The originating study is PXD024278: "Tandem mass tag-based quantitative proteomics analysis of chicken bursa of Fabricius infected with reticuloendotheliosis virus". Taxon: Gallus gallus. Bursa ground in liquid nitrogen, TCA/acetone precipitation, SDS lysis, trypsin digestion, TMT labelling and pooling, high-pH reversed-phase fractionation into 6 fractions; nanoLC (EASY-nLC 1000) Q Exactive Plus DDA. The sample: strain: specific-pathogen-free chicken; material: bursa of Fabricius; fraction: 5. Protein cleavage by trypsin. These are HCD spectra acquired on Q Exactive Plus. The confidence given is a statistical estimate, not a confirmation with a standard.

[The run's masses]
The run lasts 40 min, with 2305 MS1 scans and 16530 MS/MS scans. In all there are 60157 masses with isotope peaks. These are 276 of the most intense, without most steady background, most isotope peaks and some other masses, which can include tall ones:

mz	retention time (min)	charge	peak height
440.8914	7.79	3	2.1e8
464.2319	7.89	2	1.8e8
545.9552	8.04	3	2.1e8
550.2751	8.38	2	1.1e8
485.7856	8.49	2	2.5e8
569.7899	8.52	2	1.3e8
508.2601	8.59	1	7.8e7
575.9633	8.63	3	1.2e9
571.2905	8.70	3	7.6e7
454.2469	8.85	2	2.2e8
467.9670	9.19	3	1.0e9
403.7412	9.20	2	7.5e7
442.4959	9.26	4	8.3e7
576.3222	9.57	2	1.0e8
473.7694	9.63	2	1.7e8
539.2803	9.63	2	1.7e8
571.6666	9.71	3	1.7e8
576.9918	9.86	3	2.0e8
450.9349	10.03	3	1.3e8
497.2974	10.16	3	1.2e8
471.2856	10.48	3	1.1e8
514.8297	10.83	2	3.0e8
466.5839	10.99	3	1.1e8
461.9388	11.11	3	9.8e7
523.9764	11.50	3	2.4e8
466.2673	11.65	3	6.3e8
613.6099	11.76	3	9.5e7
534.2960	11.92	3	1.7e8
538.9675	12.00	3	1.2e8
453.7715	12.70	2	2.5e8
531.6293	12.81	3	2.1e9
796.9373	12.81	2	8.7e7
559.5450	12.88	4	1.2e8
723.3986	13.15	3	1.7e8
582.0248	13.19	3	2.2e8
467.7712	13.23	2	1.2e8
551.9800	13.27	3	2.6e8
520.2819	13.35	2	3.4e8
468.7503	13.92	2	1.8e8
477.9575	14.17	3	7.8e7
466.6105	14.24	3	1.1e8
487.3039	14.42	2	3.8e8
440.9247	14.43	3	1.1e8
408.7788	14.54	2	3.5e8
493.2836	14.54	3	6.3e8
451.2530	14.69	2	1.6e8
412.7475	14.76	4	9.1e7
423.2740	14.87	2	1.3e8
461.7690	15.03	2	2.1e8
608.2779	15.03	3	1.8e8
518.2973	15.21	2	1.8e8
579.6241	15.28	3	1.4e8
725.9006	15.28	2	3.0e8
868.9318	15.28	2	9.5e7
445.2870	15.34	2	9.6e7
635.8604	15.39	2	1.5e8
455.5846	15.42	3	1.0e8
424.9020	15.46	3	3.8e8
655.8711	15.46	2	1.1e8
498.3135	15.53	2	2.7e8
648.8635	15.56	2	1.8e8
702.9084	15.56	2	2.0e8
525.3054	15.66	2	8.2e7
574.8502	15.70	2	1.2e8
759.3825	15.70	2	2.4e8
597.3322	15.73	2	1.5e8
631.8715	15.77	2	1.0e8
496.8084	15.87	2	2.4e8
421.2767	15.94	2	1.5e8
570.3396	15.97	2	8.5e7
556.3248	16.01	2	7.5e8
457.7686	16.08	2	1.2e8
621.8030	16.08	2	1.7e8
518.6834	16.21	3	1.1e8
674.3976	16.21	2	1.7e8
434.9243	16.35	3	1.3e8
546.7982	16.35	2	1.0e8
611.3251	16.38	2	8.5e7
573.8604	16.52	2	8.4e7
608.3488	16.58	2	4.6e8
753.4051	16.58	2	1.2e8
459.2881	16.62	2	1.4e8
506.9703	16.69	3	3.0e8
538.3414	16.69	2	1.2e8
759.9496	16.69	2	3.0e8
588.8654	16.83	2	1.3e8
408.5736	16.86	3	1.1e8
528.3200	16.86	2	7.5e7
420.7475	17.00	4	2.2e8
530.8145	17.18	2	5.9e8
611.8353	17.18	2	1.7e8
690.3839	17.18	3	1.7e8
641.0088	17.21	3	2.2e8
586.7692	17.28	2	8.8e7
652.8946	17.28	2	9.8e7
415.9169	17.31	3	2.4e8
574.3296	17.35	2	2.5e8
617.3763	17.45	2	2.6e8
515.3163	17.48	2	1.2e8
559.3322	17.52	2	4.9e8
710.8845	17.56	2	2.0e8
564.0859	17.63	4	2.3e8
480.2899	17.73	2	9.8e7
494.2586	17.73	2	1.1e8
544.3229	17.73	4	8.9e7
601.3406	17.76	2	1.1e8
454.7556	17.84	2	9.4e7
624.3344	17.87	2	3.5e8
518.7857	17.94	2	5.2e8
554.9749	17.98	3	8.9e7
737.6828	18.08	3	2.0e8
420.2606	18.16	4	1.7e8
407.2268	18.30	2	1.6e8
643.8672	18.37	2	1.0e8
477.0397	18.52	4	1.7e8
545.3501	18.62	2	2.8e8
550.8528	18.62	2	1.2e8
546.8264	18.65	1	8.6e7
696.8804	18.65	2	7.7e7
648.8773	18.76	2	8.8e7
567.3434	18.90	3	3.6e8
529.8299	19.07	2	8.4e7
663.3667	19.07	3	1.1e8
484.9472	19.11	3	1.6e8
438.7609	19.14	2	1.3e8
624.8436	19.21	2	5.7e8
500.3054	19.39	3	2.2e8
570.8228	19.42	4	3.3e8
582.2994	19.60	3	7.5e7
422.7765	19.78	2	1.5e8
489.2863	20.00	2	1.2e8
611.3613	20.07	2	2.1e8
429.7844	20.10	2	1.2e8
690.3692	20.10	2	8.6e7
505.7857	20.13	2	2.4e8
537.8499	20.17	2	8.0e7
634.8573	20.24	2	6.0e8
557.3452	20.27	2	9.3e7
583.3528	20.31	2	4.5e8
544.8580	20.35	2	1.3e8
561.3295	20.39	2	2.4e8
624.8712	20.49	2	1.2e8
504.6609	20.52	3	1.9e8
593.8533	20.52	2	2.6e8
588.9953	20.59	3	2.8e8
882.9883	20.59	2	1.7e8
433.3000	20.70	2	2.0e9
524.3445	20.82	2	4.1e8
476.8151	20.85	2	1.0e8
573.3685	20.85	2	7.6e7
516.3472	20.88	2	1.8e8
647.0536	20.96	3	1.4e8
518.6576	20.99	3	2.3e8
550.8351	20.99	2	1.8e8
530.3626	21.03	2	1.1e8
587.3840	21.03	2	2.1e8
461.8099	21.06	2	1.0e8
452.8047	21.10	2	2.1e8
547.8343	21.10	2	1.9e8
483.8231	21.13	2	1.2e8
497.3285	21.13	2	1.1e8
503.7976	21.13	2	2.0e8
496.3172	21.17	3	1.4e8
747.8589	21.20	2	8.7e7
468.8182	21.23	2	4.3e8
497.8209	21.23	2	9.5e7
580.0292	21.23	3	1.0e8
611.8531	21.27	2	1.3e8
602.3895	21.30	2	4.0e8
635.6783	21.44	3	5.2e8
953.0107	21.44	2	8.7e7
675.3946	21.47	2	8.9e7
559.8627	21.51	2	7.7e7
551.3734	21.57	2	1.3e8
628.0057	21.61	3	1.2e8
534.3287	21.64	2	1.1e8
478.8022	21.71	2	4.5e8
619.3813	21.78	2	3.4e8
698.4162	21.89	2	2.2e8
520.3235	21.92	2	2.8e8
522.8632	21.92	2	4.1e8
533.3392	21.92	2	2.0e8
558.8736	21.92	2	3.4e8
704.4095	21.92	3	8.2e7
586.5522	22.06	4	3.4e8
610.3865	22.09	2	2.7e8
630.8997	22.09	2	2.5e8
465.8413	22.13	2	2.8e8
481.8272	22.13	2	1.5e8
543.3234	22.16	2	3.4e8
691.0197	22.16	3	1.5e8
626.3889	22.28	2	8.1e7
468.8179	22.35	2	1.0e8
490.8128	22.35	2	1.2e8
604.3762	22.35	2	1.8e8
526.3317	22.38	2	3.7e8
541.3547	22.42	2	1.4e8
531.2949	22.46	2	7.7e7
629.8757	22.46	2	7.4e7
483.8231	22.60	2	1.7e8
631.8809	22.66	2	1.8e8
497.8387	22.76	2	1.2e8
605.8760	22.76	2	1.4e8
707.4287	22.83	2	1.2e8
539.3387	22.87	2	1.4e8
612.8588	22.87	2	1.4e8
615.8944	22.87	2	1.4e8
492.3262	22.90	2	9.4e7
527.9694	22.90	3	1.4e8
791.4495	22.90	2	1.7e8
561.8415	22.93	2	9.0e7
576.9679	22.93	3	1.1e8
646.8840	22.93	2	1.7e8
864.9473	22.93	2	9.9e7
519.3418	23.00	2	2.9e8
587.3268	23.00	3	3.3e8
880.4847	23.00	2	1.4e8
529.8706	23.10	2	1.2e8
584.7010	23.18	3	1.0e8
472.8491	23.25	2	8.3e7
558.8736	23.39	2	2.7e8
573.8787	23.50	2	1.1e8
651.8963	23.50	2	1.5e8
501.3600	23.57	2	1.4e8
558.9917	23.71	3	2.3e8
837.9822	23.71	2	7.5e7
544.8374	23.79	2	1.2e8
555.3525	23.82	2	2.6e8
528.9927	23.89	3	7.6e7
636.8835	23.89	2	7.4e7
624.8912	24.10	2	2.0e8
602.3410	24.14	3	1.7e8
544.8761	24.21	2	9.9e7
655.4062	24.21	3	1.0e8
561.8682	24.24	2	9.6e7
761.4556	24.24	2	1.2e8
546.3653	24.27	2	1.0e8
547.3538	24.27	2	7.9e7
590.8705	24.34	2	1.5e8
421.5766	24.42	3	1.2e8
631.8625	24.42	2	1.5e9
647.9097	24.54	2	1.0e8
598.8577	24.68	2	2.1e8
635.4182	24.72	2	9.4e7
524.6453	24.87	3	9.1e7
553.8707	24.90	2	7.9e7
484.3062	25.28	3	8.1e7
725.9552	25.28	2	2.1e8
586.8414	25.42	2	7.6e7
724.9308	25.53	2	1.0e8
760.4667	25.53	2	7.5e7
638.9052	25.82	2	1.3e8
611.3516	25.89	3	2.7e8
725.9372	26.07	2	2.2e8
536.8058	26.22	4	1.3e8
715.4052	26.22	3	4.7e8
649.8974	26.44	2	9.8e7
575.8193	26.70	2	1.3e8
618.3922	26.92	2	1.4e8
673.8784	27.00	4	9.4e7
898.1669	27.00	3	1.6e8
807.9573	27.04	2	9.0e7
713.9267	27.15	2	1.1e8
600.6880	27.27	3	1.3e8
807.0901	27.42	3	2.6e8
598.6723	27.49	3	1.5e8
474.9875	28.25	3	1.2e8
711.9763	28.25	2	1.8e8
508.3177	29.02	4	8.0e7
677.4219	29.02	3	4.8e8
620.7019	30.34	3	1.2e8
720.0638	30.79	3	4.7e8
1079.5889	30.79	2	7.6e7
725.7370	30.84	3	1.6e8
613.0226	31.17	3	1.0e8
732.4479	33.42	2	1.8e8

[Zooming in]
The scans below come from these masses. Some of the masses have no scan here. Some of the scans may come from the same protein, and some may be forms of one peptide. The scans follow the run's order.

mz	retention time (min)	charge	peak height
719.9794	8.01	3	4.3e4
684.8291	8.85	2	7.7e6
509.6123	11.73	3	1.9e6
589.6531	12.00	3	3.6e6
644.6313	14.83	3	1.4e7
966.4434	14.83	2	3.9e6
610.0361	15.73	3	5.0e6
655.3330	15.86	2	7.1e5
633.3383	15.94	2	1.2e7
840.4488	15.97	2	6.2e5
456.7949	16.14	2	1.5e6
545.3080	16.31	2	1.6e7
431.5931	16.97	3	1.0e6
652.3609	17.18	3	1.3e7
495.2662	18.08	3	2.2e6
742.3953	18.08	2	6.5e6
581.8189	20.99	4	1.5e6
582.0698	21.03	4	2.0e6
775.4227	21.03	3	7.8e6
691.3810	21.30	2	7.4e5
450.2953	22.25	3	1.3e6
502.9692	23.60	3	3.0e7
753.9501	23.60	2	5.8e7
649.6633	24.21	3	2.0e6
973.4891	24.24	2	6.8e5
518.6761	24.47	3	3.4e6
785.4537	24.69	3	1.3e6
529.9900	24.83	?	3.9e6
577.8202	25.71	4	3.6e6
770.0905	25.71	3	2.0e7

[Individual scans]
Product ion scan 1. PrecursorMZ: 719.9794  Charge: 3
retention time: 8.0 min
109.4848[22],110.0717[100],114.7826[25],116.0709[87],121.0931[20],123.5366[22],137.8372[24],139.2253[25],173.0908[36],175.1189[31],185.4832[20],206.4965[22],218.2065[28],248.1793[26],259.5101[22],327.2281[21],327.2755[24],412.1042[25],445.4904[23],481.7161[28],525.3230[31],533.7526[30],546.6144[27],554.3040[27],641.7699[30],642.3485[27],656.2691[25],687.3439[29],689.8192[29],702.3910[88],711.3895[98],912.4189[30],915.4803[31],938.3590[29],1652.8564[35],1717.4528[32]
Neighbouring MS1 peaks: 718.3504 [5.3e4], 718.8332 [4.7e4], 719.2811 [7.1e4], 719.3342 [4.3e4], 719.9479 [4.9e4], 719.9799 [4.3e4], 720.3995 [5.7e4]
Best candidate: no peptide assigned

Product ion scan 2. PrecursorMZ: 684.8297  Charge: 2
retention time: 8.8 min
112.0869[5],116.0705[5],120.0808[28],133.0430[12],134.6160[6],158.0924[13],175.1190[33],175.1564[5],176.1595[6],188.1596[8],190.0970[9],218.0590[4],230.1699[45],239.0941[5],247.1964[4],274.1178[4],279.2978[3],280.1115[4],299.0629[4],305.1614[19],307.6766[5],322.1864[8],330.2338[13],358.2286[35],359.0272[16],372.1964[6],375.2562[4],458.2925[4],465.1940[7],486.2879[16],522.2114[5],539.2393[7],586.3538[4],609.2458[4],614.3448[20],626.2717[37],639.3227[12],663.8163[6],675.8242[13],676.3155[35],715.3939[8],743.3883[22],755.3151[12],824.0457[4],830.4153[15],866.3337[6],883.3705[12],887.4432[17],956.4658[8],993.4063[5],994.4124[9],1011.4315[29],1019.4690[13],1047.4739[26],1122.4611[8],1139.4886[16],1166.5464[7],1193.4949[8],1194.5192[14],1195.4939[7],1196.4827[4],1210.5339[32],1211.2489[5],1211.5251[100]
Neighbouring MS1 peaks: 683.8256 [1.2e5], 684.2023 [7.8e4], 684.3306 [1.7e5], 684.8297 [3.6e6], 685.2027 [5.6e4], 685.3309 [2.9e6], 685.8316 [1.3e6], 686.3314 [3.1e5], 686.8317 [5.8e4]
Best candidate: (tmt)-QQQESGC(cam)FR 0.99
Identified fragments: 112.0869: Imm-R-NH3, 120.0808: Imm-F, 133.0430: Imm-C(cam), 158.0924: y1-NH3, 175.1190: y1, 218.0590: internal GC(cam), 230.1699: tag ion, 305.1614: y2-NH3, 322.1864: y2, 330.2338: a1, 358.2286: b1, 458.2925: a2, 465.1940: y3-NH3, 486.2879: b2, 522.2114: y4-NH3, 539.2393: y4, 586.3538: a3, 609.2458: y5-NH3, 614.3448: b3, 626.2717: y5, 675.8242: p-H2O²⁺, 676.3155: p-NH3²⁺, 715.3939: a4, 743.3883: b4, 755.3151: y6, 830.4153: b5, 883.3705: y7, 887.4432: b6, 994.4124: y8-NH3, 1011.4315: y8, 1047.4739: b7

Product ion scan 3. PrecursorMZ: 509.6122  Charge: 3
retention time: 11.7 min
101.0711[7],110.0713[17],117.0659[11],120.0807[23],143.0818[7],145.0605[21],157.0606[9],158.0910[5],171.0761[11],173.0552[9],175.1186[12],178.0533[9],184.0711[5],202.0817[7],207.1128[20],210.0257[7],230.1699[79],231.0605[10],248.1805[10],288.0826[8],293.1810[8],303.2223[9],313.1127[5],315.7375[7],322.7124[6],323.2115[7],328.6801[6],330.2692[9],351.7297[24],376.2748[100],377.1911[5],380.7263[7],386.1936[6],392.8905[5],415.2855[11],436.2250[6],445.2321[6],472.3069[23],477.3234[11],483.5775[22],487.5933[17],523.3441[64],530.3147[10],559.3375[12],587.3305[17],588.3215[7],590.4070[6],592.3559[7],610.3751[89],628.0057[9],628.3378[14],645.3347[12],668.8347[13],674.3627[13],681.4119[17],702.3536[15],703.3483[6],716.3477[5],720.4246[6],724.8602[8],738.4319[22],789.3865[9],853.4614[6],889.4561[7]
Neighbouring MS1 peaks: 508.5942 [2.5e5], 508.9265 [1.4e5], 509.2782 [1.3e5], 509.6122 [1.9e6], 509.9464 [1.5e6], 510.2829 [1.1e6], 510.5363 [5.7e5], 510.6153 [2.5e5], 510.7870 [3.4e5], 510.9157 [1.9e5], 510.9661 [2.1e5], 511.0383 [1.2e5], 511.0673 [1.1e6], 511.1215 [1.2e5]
Best candidate: SGGK(tmt)DDGASFK(tmt) 0.99
Identified fragments: 117.0659: a2, 120.0807: Imm-F, 145.0605: b2, 173.0552: internal DG, 184.0711: b3-H2O, 202.0817: b3, 230.1699: tag ion, 231.0605: internal DD, 288.0826: internal DDG, 328.6801: b5-H2O²⁺, 376.2748: y1, 386.1936: b6-H2O²⁺, 415.2855: internal GK(tmt), 472.3069: internal GGK(tmt), 523.3441: y2, 530.3147: internal GK(tmt)D, 559.3375: b4, 587.3305: internal GGK(tmt)D, 588.3215: internal K(tmt)DD, 610.3751: y3, 645.3347: internal GK(tmt)DD, 674.3627: b5, 681.4119: y4, 720.4246: y5-H2O, 738.4319: y5, 789.3865: b6, 853.4614: y6

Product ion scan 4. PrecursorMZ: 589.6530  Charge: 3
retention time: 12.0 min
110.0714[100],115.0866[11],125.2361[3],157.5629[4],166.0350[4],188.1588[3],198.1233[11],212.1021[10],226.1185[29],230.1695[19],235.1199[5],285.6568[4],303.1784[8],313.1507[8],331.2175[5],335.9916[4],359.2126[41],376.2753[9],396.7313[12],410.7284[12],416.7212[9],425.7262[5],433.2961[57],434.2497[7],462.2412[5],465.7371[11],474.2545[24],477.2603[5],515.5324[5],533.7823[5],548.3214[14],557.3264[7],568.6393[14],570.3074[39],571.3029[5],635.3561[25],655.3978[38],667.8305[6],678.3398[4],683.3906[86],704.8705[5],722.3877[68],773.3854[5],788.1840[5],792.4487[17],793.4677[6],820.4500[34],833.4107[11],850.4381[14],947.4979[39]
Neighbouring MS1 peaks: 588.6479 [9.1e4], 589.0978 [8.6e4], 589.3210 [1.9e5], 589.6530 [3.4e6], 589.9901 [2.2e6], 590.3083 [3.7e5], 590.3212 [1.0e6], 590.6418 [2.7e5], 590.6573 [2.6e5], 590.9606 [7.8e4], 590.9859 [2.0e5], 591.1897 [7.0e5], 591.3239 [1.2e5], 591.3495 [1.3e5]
Best candidate: (tmt)-EPNLHPQSSDGK(tmt) 0.99
Identified fragments: 110.0714: Imm-H, 198.1233: internal PQ-CO, 212.1021: internal PN, 226.1185: internal PQ, 230.1695: tag ion, 235.1199: internal HP, 313.1507: internal PQS, 331.2175: a1, 359.2126: b1, 376.2753: y1, 410.7284: b5²⁺, 416.7212: y6-H2O²⁺, 425.7262: y6²⁺, 433.2961: y2, 465.7371: y7-NH3²⁺, 474.2545: y7²⁺, 533.7823: y8-H2O²⁺, 548.3214: y3, 570.3074: b3, 635.3561: y4, 655.3978: a4, 667.8305: b10²⁺, 683.3906: b4, 704.8705: y11²⁺, 722.3877: y5, 820.4500: b5, 833.4107: y6-NH3, 850.4381: y6, 947.4979: y7

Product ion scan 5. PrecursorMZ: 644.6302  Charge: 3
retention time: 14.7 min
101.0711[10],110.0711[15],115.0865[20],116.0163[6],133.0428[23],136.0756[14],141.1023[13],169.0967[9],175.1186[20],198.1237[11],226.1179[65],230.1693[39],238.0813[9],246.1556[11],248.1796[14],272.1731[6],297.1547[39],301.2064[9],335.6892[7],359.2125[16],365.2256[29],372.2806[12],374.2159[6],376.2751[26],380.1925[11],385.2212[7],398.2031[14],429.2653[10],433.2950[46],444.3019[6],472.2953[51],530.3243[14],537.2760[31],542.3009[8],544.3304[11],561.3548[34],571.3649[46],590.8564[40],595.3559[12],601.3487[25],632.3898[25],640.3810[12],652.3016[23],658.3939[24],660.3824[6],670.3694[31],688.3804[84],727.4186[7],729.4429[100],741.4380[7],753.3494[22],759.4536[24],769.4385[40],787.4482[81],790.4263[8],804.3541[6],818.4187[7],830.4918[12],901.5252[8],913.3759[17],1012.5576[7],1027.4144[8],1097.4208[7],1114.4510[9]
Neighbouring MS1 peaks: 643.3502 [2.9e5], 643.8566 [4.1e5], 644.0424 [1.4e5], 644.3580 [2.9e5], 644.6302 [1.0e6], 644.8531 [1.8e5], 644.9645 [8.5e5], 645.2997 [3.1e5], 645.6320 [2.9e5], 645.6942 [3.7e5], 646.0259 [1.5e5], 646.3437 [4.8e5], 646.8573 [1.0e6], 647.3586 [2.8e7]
Best candidate: (tmt)-ELVSC(cam)SNC(cam)TDYQAR 0.99
Identified fragments: 101.0711: Imm-Q, 133.0428: Imm-C(cam), 136.0756: Imm-Y, 175.1186: y1, 230.1693: tag ion, 246.1556: y2, 359.2125: b1, 374.2159: y3, 444.3019: a2, 472.2953: b2, 537.2760: y4, 571.3649: b3, 640.3810: b4-H2O, 652.3016: y5, 658.3939: b4, 753.3494: y6, 790.4263: a5, 818.4187: b5, 913.3759: y7, 1027.4144: y8, 1097.4208: y9-NH3, 1114.4510: y9

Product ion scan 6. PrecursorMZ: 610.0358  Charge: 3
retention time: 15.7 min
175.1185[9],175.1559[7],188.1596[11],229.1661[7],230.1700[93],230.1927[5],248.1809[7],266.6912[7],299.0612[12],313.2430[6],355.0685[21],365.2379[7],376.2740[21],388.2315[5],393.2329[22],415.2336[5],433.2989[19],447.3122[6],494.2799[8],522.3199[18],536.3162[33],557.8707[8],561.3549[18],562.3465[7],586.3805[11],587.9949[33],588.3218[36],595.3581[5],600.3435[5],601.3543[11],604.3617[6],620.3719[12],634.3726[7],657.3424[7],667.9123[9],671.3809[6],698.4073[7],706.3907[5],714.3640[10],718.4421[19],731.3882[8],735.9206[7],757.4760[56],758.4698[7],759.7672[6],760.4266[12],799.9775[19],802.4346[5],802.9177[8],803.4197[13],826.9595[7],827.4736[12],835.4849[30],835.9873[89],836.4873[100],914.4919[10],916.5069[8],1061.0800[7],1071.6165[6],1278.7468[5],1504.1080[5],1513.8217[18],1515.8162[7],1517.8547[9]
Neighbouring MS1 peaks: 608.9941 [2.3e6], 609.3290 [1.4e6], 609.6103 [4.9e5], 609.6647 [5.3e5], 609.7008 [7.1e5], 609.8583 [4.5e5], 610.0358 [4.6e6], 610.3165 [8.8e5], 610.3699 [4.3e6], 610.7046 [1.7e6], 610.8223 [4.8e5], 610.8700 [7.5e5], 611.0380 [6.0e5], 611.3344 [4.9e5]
Best candidate: (tmt)-YTYGK(tmt)PVQGK(tmt) 0.99
Identified fragments: 230.1700: tag ion, 365.2379: a1, 376.2740: y1, 393.2329: b1, 433.2989: y2, 494.2799: b2, 536.3162: b5²⁺, 557.8707: y6²⁺, 561.3549: y3, 586.3805: y7²⁺, 604.3617: p-NH3³⁺, 634.3726: b7²⁺, 657.3424: b3, 667.9123: y8²⁺, 698.4073: b8²⁺, 714.3640: b4, 718.4421: y9²⁺, 757.4760: y5, 1071.6165: b5

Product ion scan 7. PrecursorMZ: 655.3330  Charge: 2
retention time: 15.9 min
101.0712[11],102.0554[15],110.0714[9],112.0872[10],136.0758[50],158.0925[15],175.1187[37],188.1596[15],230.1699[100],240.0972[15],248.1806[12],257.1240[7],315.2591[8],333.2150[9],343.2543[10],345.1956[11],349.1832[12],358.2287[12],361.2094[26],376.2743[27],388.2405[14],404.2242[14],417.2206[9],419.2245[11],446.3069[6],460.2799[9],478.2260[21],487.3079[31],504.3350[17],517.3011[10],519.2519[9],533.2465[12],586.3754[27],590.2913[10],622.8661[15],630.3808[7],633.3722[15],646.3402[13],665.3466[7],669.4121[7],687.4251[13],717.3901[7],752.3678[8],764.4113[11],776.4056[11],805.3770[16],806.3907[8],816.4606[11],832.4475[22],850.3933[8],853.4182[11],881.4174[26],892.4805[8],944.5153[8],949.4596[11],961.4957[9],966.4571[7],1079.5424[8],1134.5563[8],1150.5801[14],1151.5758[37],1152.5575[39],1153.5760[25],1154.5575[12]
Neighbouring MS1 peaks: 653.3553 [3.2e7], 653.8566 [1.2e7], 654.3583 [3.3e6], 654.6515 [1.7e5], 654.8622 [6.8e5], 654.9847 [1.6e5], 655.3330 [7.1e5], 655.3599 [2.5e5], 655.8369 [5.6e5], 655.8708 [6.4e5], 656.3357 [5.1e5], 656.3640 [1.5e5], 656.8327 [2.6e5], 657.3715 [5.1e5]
Best candidate: (tmt)-MVGISDESSR 0.85
Identified fragments: 102.0554: Imm-E, 112.0872: Imm-R-NH3, 158.0925: y1-NH3, 175.1187: y1, 230.1699: tag ion, 333.2150: a1, 349.1832: y3, 361.2094: b1, 460.2799: b2, 478.2260: y4, 517.3011: b3, 630.3808: b4, 646.3402: p-H2O²⁺, 832.4475: b6, 850.3933: y8, 949.4596: y9, 961.4957: b7

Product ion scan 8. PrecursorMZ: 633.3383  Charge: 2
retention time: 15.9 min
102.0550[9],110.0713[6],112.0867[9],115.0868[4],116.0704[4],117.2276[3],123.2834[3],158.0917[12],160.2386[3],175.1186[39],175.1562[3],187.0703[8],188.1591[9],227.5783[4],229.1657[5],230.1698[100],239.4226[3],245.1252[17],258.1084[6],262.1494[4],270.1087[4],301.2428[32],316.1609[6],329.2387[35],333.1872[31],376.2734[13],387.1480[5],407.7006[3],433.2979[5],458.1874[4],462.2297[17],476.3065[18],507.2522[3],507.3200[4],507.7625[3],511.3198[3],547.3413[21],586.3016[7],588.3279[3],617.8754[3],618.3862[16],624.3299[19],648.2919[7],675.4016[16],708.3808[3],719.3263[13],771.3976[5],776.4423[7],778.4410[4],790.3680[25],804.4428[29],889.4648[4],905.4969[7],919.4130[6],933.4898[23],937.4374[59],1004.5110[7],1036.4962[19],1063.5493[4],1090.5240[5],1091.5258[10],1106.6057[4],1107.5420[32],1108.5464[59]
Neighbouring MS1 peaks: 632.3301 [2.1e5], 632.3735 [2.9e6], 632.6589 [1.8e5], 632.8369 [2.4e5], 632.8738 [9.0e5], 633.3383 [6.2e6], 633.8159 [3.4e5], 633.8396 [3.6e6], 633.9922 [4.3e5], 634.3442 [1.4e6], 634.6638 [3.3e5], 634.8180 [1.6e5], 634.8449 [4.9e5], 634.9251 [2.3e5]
Best candidate: (tmt)-VFAAGEEASR 0.99
Identified fragments: 102.0550: Imm-E, 112.0867: Imm-R-NH3, 158.0917: y1-NH3, 175.1186: y1, 187.0703: internal GE, 230.1698: tag ion, 245.1252: y2-NH3, 258.1084: internal AGE, 262.1494: y2, 301.2428: a1, 316.1609: y3-NH3, 329.2387: b1, 333.1872: y3, 387.1480: internal AGEE, 462.2297: y4, 476.3065: b2, 547.3413: b3, 618.3862: b4, 624.3299: p-H2O²⁺, 648.2919: y6, 675.4016: b5, 719.3263: y7, 790.3680: y8, 804.4428: b6, 905.4969: a7, 919.4130: y9-H2O, 933.4898: b7, 937.4374: y9, 1004.5110: b8

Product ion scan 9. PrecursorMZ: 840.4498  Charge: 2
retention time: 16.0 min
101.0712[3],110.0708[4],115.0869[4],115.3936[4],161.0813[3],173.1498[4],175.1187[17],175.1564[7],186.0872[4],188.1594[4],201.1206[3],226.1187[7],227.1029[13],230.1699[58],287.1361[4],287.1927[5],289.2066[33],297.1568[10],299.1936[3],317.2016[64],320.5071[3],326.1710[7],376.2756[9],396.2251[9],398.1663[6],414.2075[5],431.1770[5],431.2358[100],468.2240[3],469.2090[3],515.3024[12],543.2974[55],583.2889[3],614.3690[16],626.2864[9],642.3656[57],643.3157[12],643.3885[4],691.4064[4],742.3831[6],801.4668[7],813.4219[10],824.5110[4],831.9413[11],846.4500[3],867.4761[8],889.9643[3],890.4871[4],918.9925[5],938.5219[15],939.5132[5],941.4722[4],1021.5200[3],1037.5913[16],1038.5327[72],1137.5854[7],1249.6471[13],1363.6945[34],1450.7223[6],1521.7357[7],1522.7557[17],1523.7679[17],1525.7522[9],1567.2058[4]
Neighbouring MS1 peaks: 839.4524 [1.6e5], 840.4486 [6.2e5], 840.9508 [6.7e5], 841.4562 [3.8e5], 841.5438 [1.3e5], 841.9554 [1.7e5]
Best candidate: (tmt)-SPEVPQAVPDGQAR 0.99
Identified fragments: 101.0712: Imm-Q, 175.1187: y1, 186.0872: internal GQ, 226.1187: internal PQ, 227.1029: internal PE, 230.1699: tag ion, 289.2066: a1, 297.1568: internal PQA, 317.2016: b1, 326.1710: internal PEV, 396.2251: internal VPQA, 398.1663: internal PDGQ, 414.2075: y4-NH3, 431.2358: y4, 515.3024: a3, 543.2974: b3, 614.3690: a4, 626.2864: y6-NH3, 642.3656: b4, 643.3157: y6, 742.3831: y7, 813.4219: y8, 831.9413: p-NH3²⁺, 867.4761: b6, 938.5219: b7, 941.4722: y9, 1037.5913: b8, 1038.5327: y10, 1363.6945: y13

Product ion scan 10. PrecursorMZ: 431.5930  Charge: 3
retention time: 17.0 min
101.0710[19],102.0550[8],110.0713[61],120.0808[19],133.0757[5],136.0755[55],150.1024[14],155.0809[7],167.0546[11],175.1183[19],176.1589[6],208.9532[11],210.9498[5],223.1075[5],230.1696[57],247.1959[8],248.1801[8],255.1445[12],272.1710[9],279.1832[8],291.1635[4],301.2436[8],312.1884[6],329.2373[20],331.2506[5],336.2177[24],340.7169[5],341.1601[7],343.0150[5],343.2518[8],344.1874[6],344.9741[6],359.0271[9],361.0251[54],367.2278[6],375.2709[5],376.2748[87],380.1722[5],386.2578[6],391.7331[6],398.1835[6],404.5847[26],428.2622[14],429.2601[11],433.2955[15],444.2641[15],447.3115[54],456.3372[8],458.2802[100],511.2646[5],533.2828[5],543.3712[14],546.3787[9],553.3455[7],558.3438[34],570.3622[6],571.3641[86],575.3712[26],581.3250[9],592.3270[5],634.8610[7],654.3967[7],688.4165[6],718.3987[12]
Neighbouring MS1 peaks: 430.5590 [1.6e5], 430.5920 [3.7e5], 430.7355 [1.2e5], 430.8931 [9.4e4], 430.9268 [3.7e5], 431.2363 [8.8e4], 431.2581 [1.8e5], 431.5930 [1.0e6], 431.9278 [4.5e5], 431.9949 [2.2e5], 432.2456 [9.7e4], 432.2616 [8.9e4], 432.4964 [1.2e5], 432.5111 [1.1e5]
Best candidate: (tmt)-VELM(ox)QAK(tmt) 0.99
Identified fragments: 101.0710: Imm-Q, 102.0550: Imm-E, 230.1696: tag ion, 301.2436: a1, 329.2373: b1, 376.2748: y1, 447.3115: y2, 458.2802: b2, 543.3712: a3, 558.3438: y3-NH3, 571.3641: b3, 575.3712: y3, 654.3967: b4-CH4SO, 718.3987: b4

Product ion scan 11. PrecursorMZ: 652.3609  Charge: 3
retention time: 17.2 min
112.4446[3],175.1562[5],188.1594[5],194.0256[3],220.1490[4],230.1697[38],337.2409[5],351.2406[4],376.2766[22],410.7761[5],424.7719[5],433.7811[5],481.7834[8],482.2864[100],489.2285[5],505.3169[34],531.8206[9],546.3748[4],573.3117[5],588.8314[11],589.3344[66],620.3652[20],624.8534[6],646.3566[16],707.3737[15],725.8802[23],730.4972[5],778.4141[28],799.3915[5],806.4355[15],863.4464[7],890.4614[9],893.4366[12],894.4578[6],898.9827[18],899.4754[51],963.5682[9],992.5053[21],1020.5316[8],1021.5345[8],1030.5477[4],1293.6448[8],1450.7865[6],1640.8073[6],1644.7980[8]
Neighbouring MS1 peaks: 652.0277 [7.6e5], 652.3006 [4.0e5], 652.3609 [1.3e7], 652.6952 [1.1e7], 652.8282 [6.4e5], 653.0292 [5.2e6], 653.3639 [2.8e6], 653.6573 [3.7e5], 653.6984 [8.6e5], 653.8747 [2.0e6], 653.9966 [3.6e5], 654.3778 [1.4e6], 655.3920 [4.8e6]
Best candidate: (tmt)-NK(tmt)FDVDASDEK(tmt) 0.99
Identified fragments: 230.1697: tag ion, 351.2406: b2²⁺, 376.2766: y1, 424.7719: b3²⁺, 482.2864: b4²⁺, 505.3169: y2, 531.8206: b5²⁺, 589.3344: b6²⁺, 624.8534: b7²⁺, 646.3566: p-H2O³⁺, 707.3737: y4, 725.8802: b9²⁺, 778.4141: y5, 806.4355: y10²⁺, 893.4366: y6, 963.5682: b4, 992.5053: y7

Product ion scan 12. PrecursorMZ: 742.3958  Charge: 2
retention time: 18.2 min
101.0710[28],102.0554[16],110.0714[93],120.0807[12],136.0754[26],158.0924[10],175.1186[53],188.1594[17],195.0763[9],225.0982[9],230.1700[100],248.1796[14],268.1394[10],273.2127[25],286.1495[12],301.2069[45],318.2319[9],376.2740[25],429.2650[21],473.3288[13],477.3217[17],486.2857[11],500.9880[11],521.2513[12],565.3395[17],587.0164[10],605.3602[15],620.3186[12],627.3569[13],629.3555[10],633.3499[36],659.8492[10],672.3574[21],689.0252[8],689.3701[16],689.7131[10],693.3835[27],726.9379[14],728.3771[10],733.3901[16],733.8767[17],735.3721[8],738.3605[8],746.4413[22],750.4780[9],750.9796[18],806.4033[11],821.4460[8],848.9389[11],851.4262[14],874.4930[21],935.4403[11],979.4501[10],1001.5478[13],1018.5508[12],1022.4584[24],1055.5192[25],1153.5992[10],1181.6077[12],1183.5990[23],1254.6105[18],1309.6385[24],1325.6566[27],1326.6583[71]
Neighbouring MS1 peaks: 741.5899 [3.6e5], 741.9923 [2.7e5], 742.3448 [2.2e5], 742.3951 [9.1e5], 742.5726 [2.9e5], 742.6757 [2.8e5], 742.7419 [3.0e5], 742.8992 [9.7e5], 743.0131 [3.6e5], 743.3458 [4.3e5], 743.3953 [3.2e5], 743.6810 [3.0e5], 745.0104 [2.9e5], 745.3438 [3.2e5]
Best candidate: (tmt)-AQGFLQSGYQR 0.99
Identified fragments: 101.0710: Imm-Q, 120.0807: Imm-F, 136.0754: Imm-Y, 158.0924: y1-NH3, 175.1186: y1, 230.1700: tag ion, 273.2127: a1, 286.1495: y2-NH3, 301.2069: b1, 429.2650: b2, 486.2857: b3, 605.3602: a4, 633.3499: b4, 733.3901: p-H2O²⁺, 733.8767: p-NH3²⁺, 738.3605: y6, 746.4413: b5, 851.4262: y7, 874.4930: b6, 1018.5508: b8, 1055.5192: y9, 1181.6077: b9, 1183.5990: y10

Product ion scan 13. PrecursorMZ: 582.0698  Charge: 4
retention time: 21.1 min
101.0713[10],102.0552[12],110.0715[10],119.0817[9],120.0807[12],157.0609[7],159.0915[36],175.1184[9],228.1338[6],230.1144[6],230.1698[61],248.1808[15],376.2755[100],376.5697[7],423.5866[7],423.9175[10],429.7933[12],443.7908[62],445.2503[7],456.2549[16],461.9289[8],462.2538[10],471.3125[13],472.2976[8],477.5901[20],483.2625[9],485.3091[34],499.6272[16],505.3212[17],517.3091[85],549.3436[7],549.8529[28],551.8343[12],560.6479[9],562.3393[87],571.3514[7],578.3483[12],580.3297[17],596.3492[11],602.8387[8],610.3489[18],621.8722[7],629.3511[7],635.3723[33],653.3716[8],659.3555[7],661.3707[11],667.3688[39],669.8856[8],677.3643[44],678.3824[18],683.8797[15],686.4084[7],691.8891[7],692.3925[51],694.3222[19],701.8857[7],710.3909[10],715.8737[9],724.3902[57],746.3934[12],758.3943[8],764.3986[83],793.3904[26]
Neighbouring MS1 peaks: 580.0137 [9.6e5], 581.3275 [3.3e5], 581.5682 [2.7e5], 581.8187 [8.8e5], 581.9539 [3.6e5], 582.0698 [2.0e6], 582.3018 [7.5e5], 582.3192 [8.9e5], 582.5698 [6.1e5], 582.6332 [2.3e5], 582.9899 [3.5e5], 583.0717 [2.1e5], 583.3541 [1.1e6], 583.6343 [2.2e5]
Best candidate: (tmt)-K(tmt)LGEM(ox)WNNLSDGEK(tmt) via the M+1 peak 0.99
Identified fragments: 102.0552: Imm-E, 159.0915: Imm-W, 228.1338: internal NL, 230.1698: tag ion, 376.2755: y1, 443.7908: b4²⁺, 505.3212: y2, 517.3091: b5²⁺, 562.3393: y3, 610.3489: b6²⁺, 659.3555: y4-H2O, 667.3688: b7²⁺, 677.3643: y4, 715.8737: b8-NH3²⁺, 724.3902: b8²⁺, 746.3934: y5-H2O, 764.3986: y5

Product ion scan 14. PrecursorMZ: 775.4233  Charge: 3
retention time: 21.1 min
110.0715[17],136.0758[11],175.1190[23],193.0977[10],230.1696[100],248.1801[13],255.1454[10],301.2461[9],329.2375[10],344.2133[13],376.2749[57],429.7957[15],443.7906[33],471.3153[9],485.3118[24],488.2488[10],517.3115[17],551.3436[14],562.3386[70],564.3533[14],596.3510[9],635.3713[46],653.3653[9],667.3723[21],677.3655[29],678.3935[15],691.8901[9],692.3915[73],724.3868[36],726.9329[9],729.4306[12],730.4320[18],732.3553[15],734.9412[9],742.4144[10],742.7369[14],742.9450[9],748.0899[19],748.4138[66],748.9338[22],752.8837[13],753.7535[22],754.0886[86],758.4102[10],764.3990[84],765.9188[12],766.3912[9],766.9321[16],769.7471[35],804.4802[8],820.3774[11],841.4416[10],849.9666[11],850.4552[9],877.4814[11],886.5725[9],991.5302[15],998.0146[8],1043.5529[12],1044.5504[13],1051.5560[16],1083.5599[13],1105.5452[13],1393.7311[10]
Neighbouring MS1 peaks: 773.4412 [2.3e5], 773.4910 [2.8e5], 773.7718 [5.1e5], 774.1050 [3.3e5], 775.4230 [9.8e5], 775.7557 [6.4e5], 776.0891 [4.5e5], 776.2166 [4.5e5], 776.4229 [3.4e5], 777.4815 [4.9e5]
Best candidate: (tmt)-K(tmt)LGEM(ox)WNNLSDGEK(tmt) 0.99
Identified fragments: 230.1696: tag ion, 376.2749: y1, 443.7906: b4²⁺, 517.3115: b5²⁺, 562.3386: y3, 667.3723: b7²⁺, 677.3655: y4, 724.3868: b8²⁺, 754.0886: p-CH4SO³⁺, 764.3990: y5, 769.7471: p-NH3³⁺, 877.4814: y6, 886.5725: b4, 991.5302: y7

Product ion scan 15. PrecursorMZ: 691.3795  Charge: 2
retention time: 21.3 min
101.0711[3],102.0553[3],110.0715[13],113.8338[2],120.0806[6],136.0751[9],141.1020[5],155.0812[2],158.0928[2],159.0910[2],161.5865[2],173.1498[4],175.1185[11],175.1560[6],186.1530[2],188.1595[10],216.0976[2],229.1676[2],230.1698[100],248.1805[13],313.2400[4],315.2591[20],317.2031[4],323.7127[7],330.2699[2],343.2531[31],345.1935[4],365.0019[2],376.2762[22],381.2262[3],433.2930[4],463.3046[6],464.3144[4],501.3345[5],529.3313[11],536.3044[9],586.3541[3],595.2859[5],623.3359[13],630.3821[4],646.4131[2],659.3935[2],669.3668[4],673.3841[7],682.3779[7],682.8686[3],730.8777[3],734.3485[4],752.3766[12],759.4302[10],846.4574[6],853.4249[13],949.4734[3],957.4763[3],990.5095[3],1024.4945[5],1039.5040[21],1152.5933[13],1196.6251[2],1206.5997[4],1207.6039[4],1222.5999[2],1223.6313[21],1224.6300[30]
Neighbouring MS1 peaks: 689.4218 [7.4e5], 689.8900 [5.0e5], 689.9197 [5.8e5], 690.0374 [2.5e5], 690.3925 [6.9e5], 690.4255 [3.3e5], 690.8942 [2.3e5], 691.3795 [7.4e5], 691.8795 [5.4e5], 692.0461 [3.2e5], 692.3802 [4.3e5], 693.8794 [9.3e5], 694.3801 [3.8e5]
Best candidate: (tmt)-LWTESC(cam)K(tmt) 0.99
Identified fragments: 102.0553: Imm-E, 159.0910: Imm-W, 230.1698: tag ion, 315.2591: a1, 343.2531: b1, 376.2762: y1, 501.3345: a2, 529.3313: b2, 536.3044: y2, 623.3359: y3, 630.3821: b3, 682.3779: p-H2O²⁺, 682.8686: p-NH3²⁺, 752.3766: y4, 846.4574: b5, 853.4249: y5, 1039.5040: y6

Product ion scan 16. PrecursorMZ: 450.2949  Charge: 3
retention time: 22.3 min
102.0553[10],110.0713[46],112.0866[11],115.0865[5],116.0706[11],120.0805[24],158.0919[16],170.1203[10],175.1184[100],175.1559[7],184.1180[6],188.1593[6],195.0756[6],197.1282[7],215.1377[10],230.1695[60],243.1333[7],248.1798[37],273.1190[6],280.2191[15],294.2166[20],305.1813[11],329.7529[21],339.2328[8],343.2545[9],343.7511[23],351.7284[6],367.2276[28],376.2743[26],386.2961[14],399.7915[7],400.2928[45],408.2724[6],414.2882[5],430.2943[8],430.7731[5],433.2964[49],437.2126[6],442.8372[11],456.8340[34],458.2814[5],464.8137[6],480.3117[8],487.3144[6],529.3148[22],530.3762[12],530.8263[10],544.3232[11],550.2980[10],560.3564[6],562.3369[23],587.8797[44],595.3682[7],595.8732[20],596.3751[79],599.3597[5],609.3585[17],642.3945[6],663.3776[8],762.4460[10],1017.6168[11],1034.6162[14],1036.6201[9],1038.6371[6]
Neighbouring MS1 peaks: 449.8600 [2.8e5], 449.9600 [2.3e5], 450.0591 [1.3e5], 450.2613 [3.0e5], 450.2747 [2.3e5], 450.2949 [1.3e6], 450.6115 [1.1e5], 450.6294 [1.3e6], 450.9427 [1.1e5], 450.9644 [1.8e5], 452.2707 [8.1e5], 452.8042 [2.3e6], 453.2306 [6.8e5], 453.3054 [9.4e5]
Best candidate: (tmt)-K(tmt)VLIFDR 0.99
Identified fragments: 112.0866: Imm-R-NH3, 120.0805: Imm-F, 158.0919: y1-NH3, 175.1184: y1, 230.1695: tag ion, 273.1190: y2-NH3, 294.2166: b1²⁺, 343.7511: b2²⁺, 400.2928: b3²⁺, 437.2126: y3, 456.8340: b4²⁺, 550.2980: y4, 587.8797: b6²⁺, 663.3776: y5, 762.4460: y6

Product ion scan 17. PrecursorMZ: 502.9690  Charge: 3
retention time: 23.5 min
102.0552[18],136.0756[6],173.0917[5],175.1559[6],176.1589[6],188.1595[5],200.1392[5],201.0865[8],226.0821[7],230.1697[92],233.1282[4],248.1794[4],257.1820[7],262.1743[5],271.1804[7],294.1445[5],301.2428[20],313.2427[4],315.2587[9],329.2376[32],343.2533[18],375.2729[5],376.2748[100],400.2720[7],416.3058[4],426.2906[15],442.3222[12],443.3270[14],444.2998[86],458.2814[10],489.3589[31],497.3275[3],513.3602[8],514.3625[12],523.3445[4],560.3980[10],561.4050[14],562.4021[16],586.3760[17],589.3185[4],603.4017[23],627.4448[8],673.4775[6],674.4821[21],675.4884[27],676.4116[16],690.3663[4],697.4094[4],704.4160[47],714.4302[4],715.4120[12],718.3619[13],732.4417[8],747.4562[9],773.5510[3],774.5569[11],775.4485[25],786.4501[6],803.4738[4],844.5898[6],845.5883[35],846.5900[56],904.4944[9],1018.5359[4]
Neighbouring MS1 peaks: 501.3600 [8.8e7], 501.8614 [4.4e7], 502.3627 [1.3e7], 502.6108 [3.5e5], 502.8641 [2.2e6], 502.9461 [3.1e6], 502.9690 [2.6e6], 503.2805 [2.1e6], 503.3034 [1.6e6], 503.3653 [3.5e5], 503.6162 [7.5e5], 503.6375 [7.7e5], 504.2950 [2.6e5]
Best candidate: (tmt)-LTPYAENLK(tmt) 0.99
Identified fragments: 102.0552: Imm-E, 136.0756: Imm-Y, 173.0917: internal AE-CO, 201.0865: internal AE, 230.1697: tag ion, 315.2587: a1, 343.2533: b1, 376.2748: y1, 416.3058: a2, 426.2906: b2-H2O, 444.2998: b2, 489.3589: y2, 513.3602: a3, 523.3445: b3-H2O, 586.3760: y3-NH3, 603.4017: y3, 704.4160: b4, 714.4302: y4-H2O, 715.4120: y4-NH3, 732.4417: y4, 747.4562: a5, 775.4485: b5, 786.4501: y5-NH3, 803.4738: y5, 904.4944: b6, 1018.5359: b7

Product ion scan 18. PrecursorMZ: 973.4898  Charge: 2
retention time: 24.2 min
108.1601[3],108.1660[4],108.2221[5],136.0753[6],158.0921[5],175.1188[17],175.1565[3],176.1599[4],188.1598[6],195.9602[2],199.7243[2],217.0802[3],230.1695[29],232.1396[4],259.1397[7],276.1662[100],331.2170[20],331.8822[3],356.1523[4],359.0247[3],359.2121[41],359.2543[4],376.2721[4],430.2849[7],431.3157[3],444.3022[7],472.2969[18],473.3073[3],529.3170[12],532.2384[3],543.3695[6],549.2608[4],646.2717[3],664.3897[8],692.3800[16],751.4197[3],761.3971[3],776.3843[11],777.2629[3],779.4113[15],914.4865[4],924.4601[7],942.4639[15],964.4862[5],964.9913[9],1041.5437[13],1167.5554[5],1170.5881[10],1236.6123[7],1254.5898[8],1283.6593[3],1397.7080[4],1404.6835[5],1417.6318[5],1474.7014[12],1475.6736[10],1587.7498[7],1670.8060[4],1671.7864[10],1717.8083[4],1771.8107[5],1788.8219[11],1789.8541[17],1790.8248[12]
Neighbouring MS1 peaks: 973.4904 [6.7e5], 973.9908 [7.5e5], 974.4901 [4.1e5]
Best candidate: (tmt)-ELGYSYVELNASDTR 0.99
Identified fragments: 136.0753: Imm-Y, 158.0921: y1-NH3, 175.1188: y1, 217.0802: internal DT, 230.1695: tag ion, 259.1397: y2-NH3, 276.1662: y2, 331.2170: a1, 359.2121: b1, 444.3022: a2, 472.2969: b2, 529.3170: b3, 532.2384: y5-NH3, 549.2608: y5, 646.2717: y6-NH3, 664.3897: a4, 692.3800: b4, 751.4197: a5, 761.3971: b5-H2O, 776.3843: y7, 779.4113: b5, 924.4601: b6-H2O, 942.4639: b6, 964.4862: p-H2O²⁺, 964.9913: p-H2O²⁺+i, 1041.5437: b7, 1167.5554: y10, 1170.5881: b8, 1254.5898: y11, 1283.6593: b9, 1397.7080: b10, 1587.7498: y14, 1670.8060: b13

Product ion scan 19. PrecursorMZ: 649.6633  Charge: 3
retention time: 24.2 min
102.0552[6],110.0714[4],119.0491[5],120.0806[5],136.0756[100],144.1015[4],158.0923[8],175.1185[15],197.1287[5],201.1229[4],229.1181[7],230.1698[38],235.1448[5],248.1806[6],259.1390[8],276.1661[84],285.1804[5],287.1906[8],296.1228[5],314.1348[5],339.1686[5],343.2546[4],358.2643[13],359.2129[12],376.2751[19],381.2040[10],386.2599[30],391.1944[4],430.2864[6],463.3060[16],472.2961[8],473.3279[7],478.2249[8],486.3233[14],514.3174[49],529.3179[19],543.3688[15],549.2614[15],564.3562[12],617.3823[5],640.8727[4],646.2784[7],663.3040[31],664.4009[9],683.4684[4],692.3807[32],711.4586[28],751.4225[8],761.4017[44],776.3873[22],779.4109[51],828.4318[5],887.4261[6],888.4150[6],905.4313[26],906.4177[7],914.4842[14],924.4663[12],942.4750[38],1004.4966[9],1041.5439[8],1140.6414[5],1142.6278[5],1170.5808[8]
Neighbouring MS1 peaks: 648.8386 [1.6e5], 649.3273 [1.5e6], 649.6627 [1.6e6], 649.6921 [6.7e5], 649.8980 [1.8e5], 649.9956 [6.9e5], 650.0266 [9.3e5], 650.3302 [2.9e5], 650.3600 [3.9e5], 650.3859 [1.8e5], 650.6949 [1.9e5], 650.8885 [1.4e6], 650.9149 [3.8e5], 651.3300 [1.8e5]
Best candidate: (tmt)-ELGYSYVELNASDTR via the M+1 peak 0.99
Identified fragments: 102.0552: Imm-E, 136.0756: Imm-Y, 158.0923: y1-NH3, 175.1185: y1, 201.1229: internal VE-CO, 229.1181: internal VE, 230.1698: tag ion, 259.1390: y2-NH3, 276.1661: y2, 359.2129: b1, 391.1944: y3, 472.2961: b2, 478.2249: y4, 529.3179: b3, 549.2614: y5, 646.2784: y6-NH3, 663.3040: y6, 692.3807: b4, 751.4225: a5, 761.4017: b5-H2O, 776.3873: y7, 779.4109: b5, 887.4261: y8-H2O, 905.4313: y8, 914.4842: a6, 924.4663: b6-H2O, 942.4750: b6, 1004.4966: y9, 1041.5439: b7, 1170.5808: b8

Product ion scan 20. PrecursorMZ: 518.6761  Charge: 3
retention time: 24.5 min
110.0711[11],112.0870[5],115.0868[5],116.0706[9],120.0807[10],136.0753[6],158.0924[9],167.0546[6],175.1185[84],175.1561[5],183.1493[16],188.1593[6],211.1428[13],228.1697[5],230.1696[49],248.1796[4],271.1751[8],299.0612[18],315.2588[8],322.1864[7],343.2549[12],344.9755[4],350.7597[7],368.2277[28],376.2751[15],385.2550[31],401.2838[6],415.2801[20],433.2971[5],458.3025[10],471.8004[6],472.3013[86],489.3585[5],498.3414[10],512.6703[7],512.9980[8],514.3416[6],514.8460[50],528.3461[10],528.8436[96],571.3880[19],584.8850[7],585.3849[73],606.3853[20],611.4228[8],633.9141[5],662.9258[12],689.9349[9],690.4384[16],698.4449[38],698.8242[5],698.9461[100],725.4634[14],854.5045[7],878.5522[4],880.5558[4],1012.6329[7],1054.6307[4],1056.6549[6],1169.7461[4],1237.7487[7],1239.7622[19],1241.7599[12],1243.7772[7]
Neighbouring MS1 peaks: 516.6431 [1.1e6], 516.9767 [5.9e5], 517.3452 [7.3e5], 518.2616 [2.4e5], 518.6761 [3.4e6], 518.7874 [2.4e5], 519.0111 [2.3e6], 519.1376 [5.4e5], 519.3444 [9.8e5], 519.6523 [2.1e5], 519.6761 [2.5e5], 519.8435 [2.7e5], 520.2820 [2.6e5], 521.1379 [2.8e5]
Best candidate: (tmt)-IK(tmt)ENLIPIR 0.99
Identified fragments: 112.0870: Imm-R-NH3, 158.0924: y1-NH3, 175.1185: y1, 183.1493: internal IP-CO, 211.1428: internal IP, 230.1696: tag ion, 271.1751: y2-NH3, 315.2588: a1, 343.2549: b1, 350.7597: b2²⁺, 368.2277: y3-NH3, 385.2550: y3, 415.2801: b3²⁺, 472.3013: b4²⁺, 498.3414: y4, 512.6703: p-H2O³⁺, 512.9980: p-NH3³⁺, 528.8436: b5²⁺, 585.3849: b6²⁺, 606.3853: y8²⁺, 611.4228: y5, 633.9141: b7²⁺, 725.4634: y6, 854.5045: y7

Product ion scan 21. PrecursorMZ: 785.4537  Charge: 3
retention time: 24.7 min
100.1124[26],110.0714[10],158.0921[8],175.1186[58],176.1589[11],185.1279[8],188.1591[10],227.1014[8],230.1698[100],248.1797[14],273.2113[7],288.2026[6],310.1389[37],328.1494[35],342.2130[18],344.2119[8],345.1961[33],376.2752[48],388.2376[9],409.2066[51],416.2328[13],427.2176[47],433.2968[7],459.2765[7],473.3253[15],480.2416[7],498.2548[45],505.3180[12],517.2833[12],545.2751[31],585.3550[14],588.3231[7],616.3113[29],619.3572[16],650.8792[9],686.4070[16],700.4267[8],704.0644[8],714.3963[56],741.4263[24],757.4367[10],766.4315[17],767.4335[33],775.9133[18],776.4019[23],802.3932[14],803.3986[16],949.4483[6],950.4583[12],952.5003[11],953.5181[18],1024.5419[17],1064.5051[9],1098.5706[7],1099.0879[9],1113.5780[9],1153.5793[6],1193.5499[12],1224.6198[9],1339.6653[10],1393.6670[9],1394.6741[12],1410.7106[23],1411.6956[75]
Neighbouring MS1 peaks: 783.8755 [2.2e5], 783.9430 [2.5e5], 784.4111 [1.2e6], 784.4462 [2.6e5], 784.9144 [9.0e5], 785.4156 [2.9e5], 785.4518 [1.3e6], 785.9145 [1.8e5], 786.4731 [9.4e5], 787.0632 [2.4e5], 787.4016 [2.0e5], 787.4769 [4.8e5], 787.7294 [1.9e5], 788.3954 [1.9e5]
Best candidate: (tmt)-ASGK(tmt)DAIAQFESSAVGK(tmt) via the M+1 peak 0.25
Identified fragments: 230.1698: tag ion, 273.2113: a1, 376.2752: y1, 388.2376: b2, 433.2968: y2, 459.2765: b5²⁺, 650.8792: b9²⁺, 776.4019: y13²⁺, 952.5003: b15-NH3²⁺

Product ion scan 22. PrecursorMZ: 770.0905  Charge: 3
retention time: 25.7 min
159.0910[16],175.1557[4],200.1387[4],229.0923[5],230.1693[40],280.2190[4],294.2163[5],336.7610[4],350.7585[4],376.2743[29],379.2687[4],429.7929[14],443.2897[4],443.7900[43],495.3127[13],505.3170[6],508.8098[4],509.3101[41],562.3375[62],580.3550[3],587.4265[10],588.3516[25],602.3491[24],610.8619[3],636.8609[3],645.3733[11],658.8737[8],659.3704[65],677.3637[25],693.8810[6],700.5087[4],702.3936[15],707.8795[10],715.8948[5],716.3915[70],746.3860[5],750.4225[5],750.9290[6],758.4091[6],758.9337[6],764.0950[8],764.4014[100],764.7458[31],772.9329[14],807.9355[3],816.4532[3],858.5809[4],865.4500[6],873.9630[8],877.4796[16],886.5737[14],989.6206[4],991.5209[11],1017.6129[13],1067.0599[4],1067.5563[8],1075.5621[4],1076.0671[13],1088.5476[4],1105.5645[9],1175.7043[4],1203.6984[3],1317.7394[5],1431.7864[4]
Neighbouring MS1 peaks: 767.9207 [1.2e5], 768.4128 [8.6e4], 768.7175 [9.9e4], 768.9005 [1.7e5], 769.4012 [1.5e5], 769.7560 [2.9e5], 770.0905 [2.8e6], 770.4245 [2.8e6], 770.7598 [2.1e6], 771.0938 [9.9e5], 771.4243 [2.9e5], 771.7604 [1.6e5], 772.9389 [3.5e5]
Relative to scan 14, this peptide measures about 16.00 Da lighter. Recurring here: that scan's b4, b4²⁺, y1, y3, y4, y5, y6 and y7. Moved by the same mass, divided by the ion's charge: scan 14's b5²⁺ to 509.3101, b7²⁺ to 659.3704, b8²⁺ to 716.3915.
Best candidate: (tmt)-K(tmt)LGEMWNNLSDGEK(tmt) 0.99
Identified fragments: 159.0910: Imm-W, 229.0923: internal NN, 230.1693: tag ion, 294.2163: b1²⁺, 350.7585: b2²⁺, 376.2743: y1, 379.2687: b3²⁺, 443.7900: b4²⁺, 505.3170: y2, 509.3101: b5²⁺, 562.3375: y3, 587.4265: b1, 602.3491: b6²⁺, 659.3704: b7²⁺, 677.3637: y4, 700.5087: b2, 707.8795: b8-NH3²⁺, 716.3915: b8²⁺, 746.3860: y5-H2O, 764.4014: y5, 772.9329: b9²⁺, 807.9355: b10-NH3²⁺, 816.4532: b10²⁺, 858.5809: a4, 865.4500: b11-NH3²⁺, 873.9630: b11²⁺, 877.4796: y6, 886.5737: b4, 989.6206: a5, 991.5209: y7, 1017.6129: b5, 1088.5476: y8-NH3, 1105.5645: y8, 1175.7043: a6, 1203.6984: b6, 1317.7394: b7, 1431.7864: b8

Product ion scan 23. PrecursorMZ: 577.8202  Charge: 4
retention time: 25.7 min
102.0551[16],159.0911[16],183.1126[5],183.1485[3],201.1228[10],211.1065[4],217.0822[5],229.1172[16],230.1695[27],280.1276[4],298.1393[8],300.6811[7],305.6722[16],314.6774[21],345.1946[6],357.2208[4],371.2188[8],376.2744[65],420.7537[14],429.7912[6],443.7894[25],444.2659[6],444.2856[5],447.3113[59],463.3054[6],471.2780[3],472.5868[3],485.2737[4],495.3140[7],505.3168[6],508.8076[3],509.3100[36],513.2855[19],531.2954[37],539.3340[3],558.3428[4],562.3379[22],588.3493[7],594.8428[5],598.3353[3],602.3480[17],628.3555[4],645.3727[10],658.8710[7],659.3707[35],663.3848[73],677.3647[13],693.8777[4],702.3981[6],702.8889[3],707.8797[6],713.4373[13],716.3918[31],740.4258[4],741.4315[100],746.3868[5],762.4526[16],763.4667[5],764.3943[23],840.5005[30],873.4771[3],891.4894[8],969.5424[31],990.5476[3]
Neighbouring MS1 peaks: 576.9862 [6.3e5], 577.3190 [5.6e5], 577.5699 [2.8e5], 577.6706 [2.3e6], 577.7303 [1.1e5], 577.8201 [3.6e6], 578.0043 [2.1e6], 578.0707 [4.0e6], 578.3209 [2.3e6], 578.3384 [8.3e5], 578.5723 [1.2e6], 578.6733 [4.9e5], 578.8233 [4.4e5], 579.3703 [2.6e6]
The same neutral mass as scan 22, in a different charge state and at about the same time. Shared peaks include scan 22's b6²⁺, b7²⁺, b8²⁺, y1, y2, y3, y4 and y5.
Best candidate: (tmt)-K(tmt)LGEMWNNLSDGEK(tmt) 0.99
Identified fragments: 102.0551: Imm-E, 159.0911: Imm-W, 230.1695: tag ion, 376.2744: y1, 443.7894: b4²⁺, 505.3168: y2, 509.3100: b5²⁺, 562.3379: y3, 602.3480: b6²⁺, 659.3707: b7²⁺, 677.3647: y4, 707.8797: b8-NH3²⁺, 716.3918: b8²⁺, 746.3868: y5-H2O, 764.3943: y5
Probably mixed in: (tmt)-DVSPIVEVSEAK(tmt) (3+), giving 444.2659: b2, 447.3113: y2, 531.2954: b3, 663.3848: y4, 741.4315: b5, 762.4526: y5, 840.5005: b6, 891.4894: y6, 969.5424: b7

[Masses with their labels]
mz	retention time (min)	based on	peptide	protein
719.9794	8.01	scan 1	no label	-
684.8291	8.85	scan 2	(tmt)-QQQESGC(cam)FR	A2ML4
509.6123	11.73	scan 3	SGGK(tmt)DDGASFK(tmt)	RFC1
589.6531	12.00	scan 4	(tmt)-EPNLHPQSSDGK(tmt)	RFC1
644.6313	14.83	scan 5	(tmt)-ELVSC(cam)SNC(cam)TDYQAR	Serine--tRNA ligase, cytoplasmic (Q5ZM75)
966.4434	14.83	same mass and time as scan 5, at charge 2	(tmt)-ELVSC(cam)SNC(cam)TDYQAR	Serine--tRNA ligase, cytoplasmic (Q5ZM75)
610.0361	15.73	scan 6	(tmt)-YTYGK(tmt)PVQGK(tmt)	A2ML4
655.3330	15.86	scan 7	(tmt)-MVGISDESSR	DHRSX
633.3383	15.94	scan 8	(tmt)-VFAAGEEASR	RFC1
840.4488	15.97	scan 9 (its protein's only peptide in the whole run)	(tmt)-SPEVPQAVPDGQAR	LOXL1 (rests on one peptide)
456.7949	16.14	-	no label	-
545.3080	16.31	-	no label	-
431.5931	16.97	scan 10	(tmt)-VELM(ox)QAK(tmt)	APOA1
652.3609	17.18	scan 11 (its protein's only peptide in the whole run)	(tmt)-NK(tmt)FDVDASDEK(tmt)	XRN2 (rests on one peptide)
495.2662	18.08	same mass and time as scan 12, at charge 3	(tmt)-AQGFLQSGYQR	A2ML4
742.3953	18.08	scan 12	(tmt)-AQGFLQSGYQR	A2ML4
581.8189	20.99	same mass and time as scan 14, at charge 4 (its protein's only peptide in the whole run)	(tmt)-K(tmt)LGEM(ox)WNNLSDGEK(tmt)	HMGB3 (rests on one peptide)
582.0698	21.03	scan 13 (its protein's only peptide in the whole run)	(tmt)-K(tmt)LGEM(ox)WNNLSDGEK(tmt) via the M+1 peak	HMGB3 (rests on one peptide)
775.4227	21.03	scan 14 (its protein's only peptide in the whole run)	(tmt)-K(tmt)LGEM(ox)WNNLSDGEK(tmt)	HMGB3 (rests on one peptide)
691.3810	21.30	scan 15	(tmt)-LWTESC(cam)K(tmt)	DHRSX
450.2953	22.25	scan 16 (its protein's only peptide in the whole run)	(tmt)-K(tmt)VLIFDR	HTATSF1 (rests on one peptide)
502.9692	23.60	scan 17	(tmt)-LTPYAENLK(tmt)	APOA1
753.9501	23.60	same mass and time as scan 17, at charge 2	(tmt)-LTPYAENLK(tmt)	APOA1
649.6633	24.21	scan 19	(tmt)-ELGYSYVELNASDTR via the M+1 peak	RFC1
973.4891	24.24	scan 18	(tmt)-ELGYSYVELNASDTR	RFC1
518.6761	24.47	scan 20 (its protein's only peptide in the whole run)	(tmt)-IK(tmt)ENLIPIR	DDX51 (rests on one peptide)
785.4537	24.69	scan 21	(tmt)-ASGK(tmt)DAIAQFESSAVGK(tmt) via the M+1 peak (only a guess)	APOA1, if the peptide is right
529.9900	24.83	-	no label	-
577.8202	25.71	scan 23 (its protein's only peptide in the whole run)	(tmt)-K(tmt)LGEMWNNLSDGEK(tmt)	HMGB3 (rests on one peptide)
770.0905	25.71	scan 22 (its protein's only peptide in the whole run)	(tmt)-K(tmt)LGEMWNNLSDGEK(tmt)	HMGB3 (rests on one peptide)

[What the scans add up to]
- Scans 2, 6 and 12: 3 peptides of Alpha-2-macroglobulin-like protein 1 (A2ML4, A0A8V1A5K3). These scans cover residues 247-256, 1014-1024 and 1081-1089 of its 1487 residues.
- Scans 3, 4, 8, 18 and 19: 4 peptides of Replication factor C subunit 1 (RFC1, A0A8V0YSN6). These scans cover residues 298-309, 642-652, 674-688 and 861-870 of its 1158 residues.
- Scans 7 and 15: 2 peptides of Polyprenol dehydrogenase (DHRSX, A0A8V0X591). These scans cover residues 331-347 of its 349 residues.
- Scans 10 and 17: 2 peptides of Apolipoprotein A-I (APOA1, P08250). These scans cover residues 157-163 and 241-249 of its 264 residues. Scan 21 may belong here too.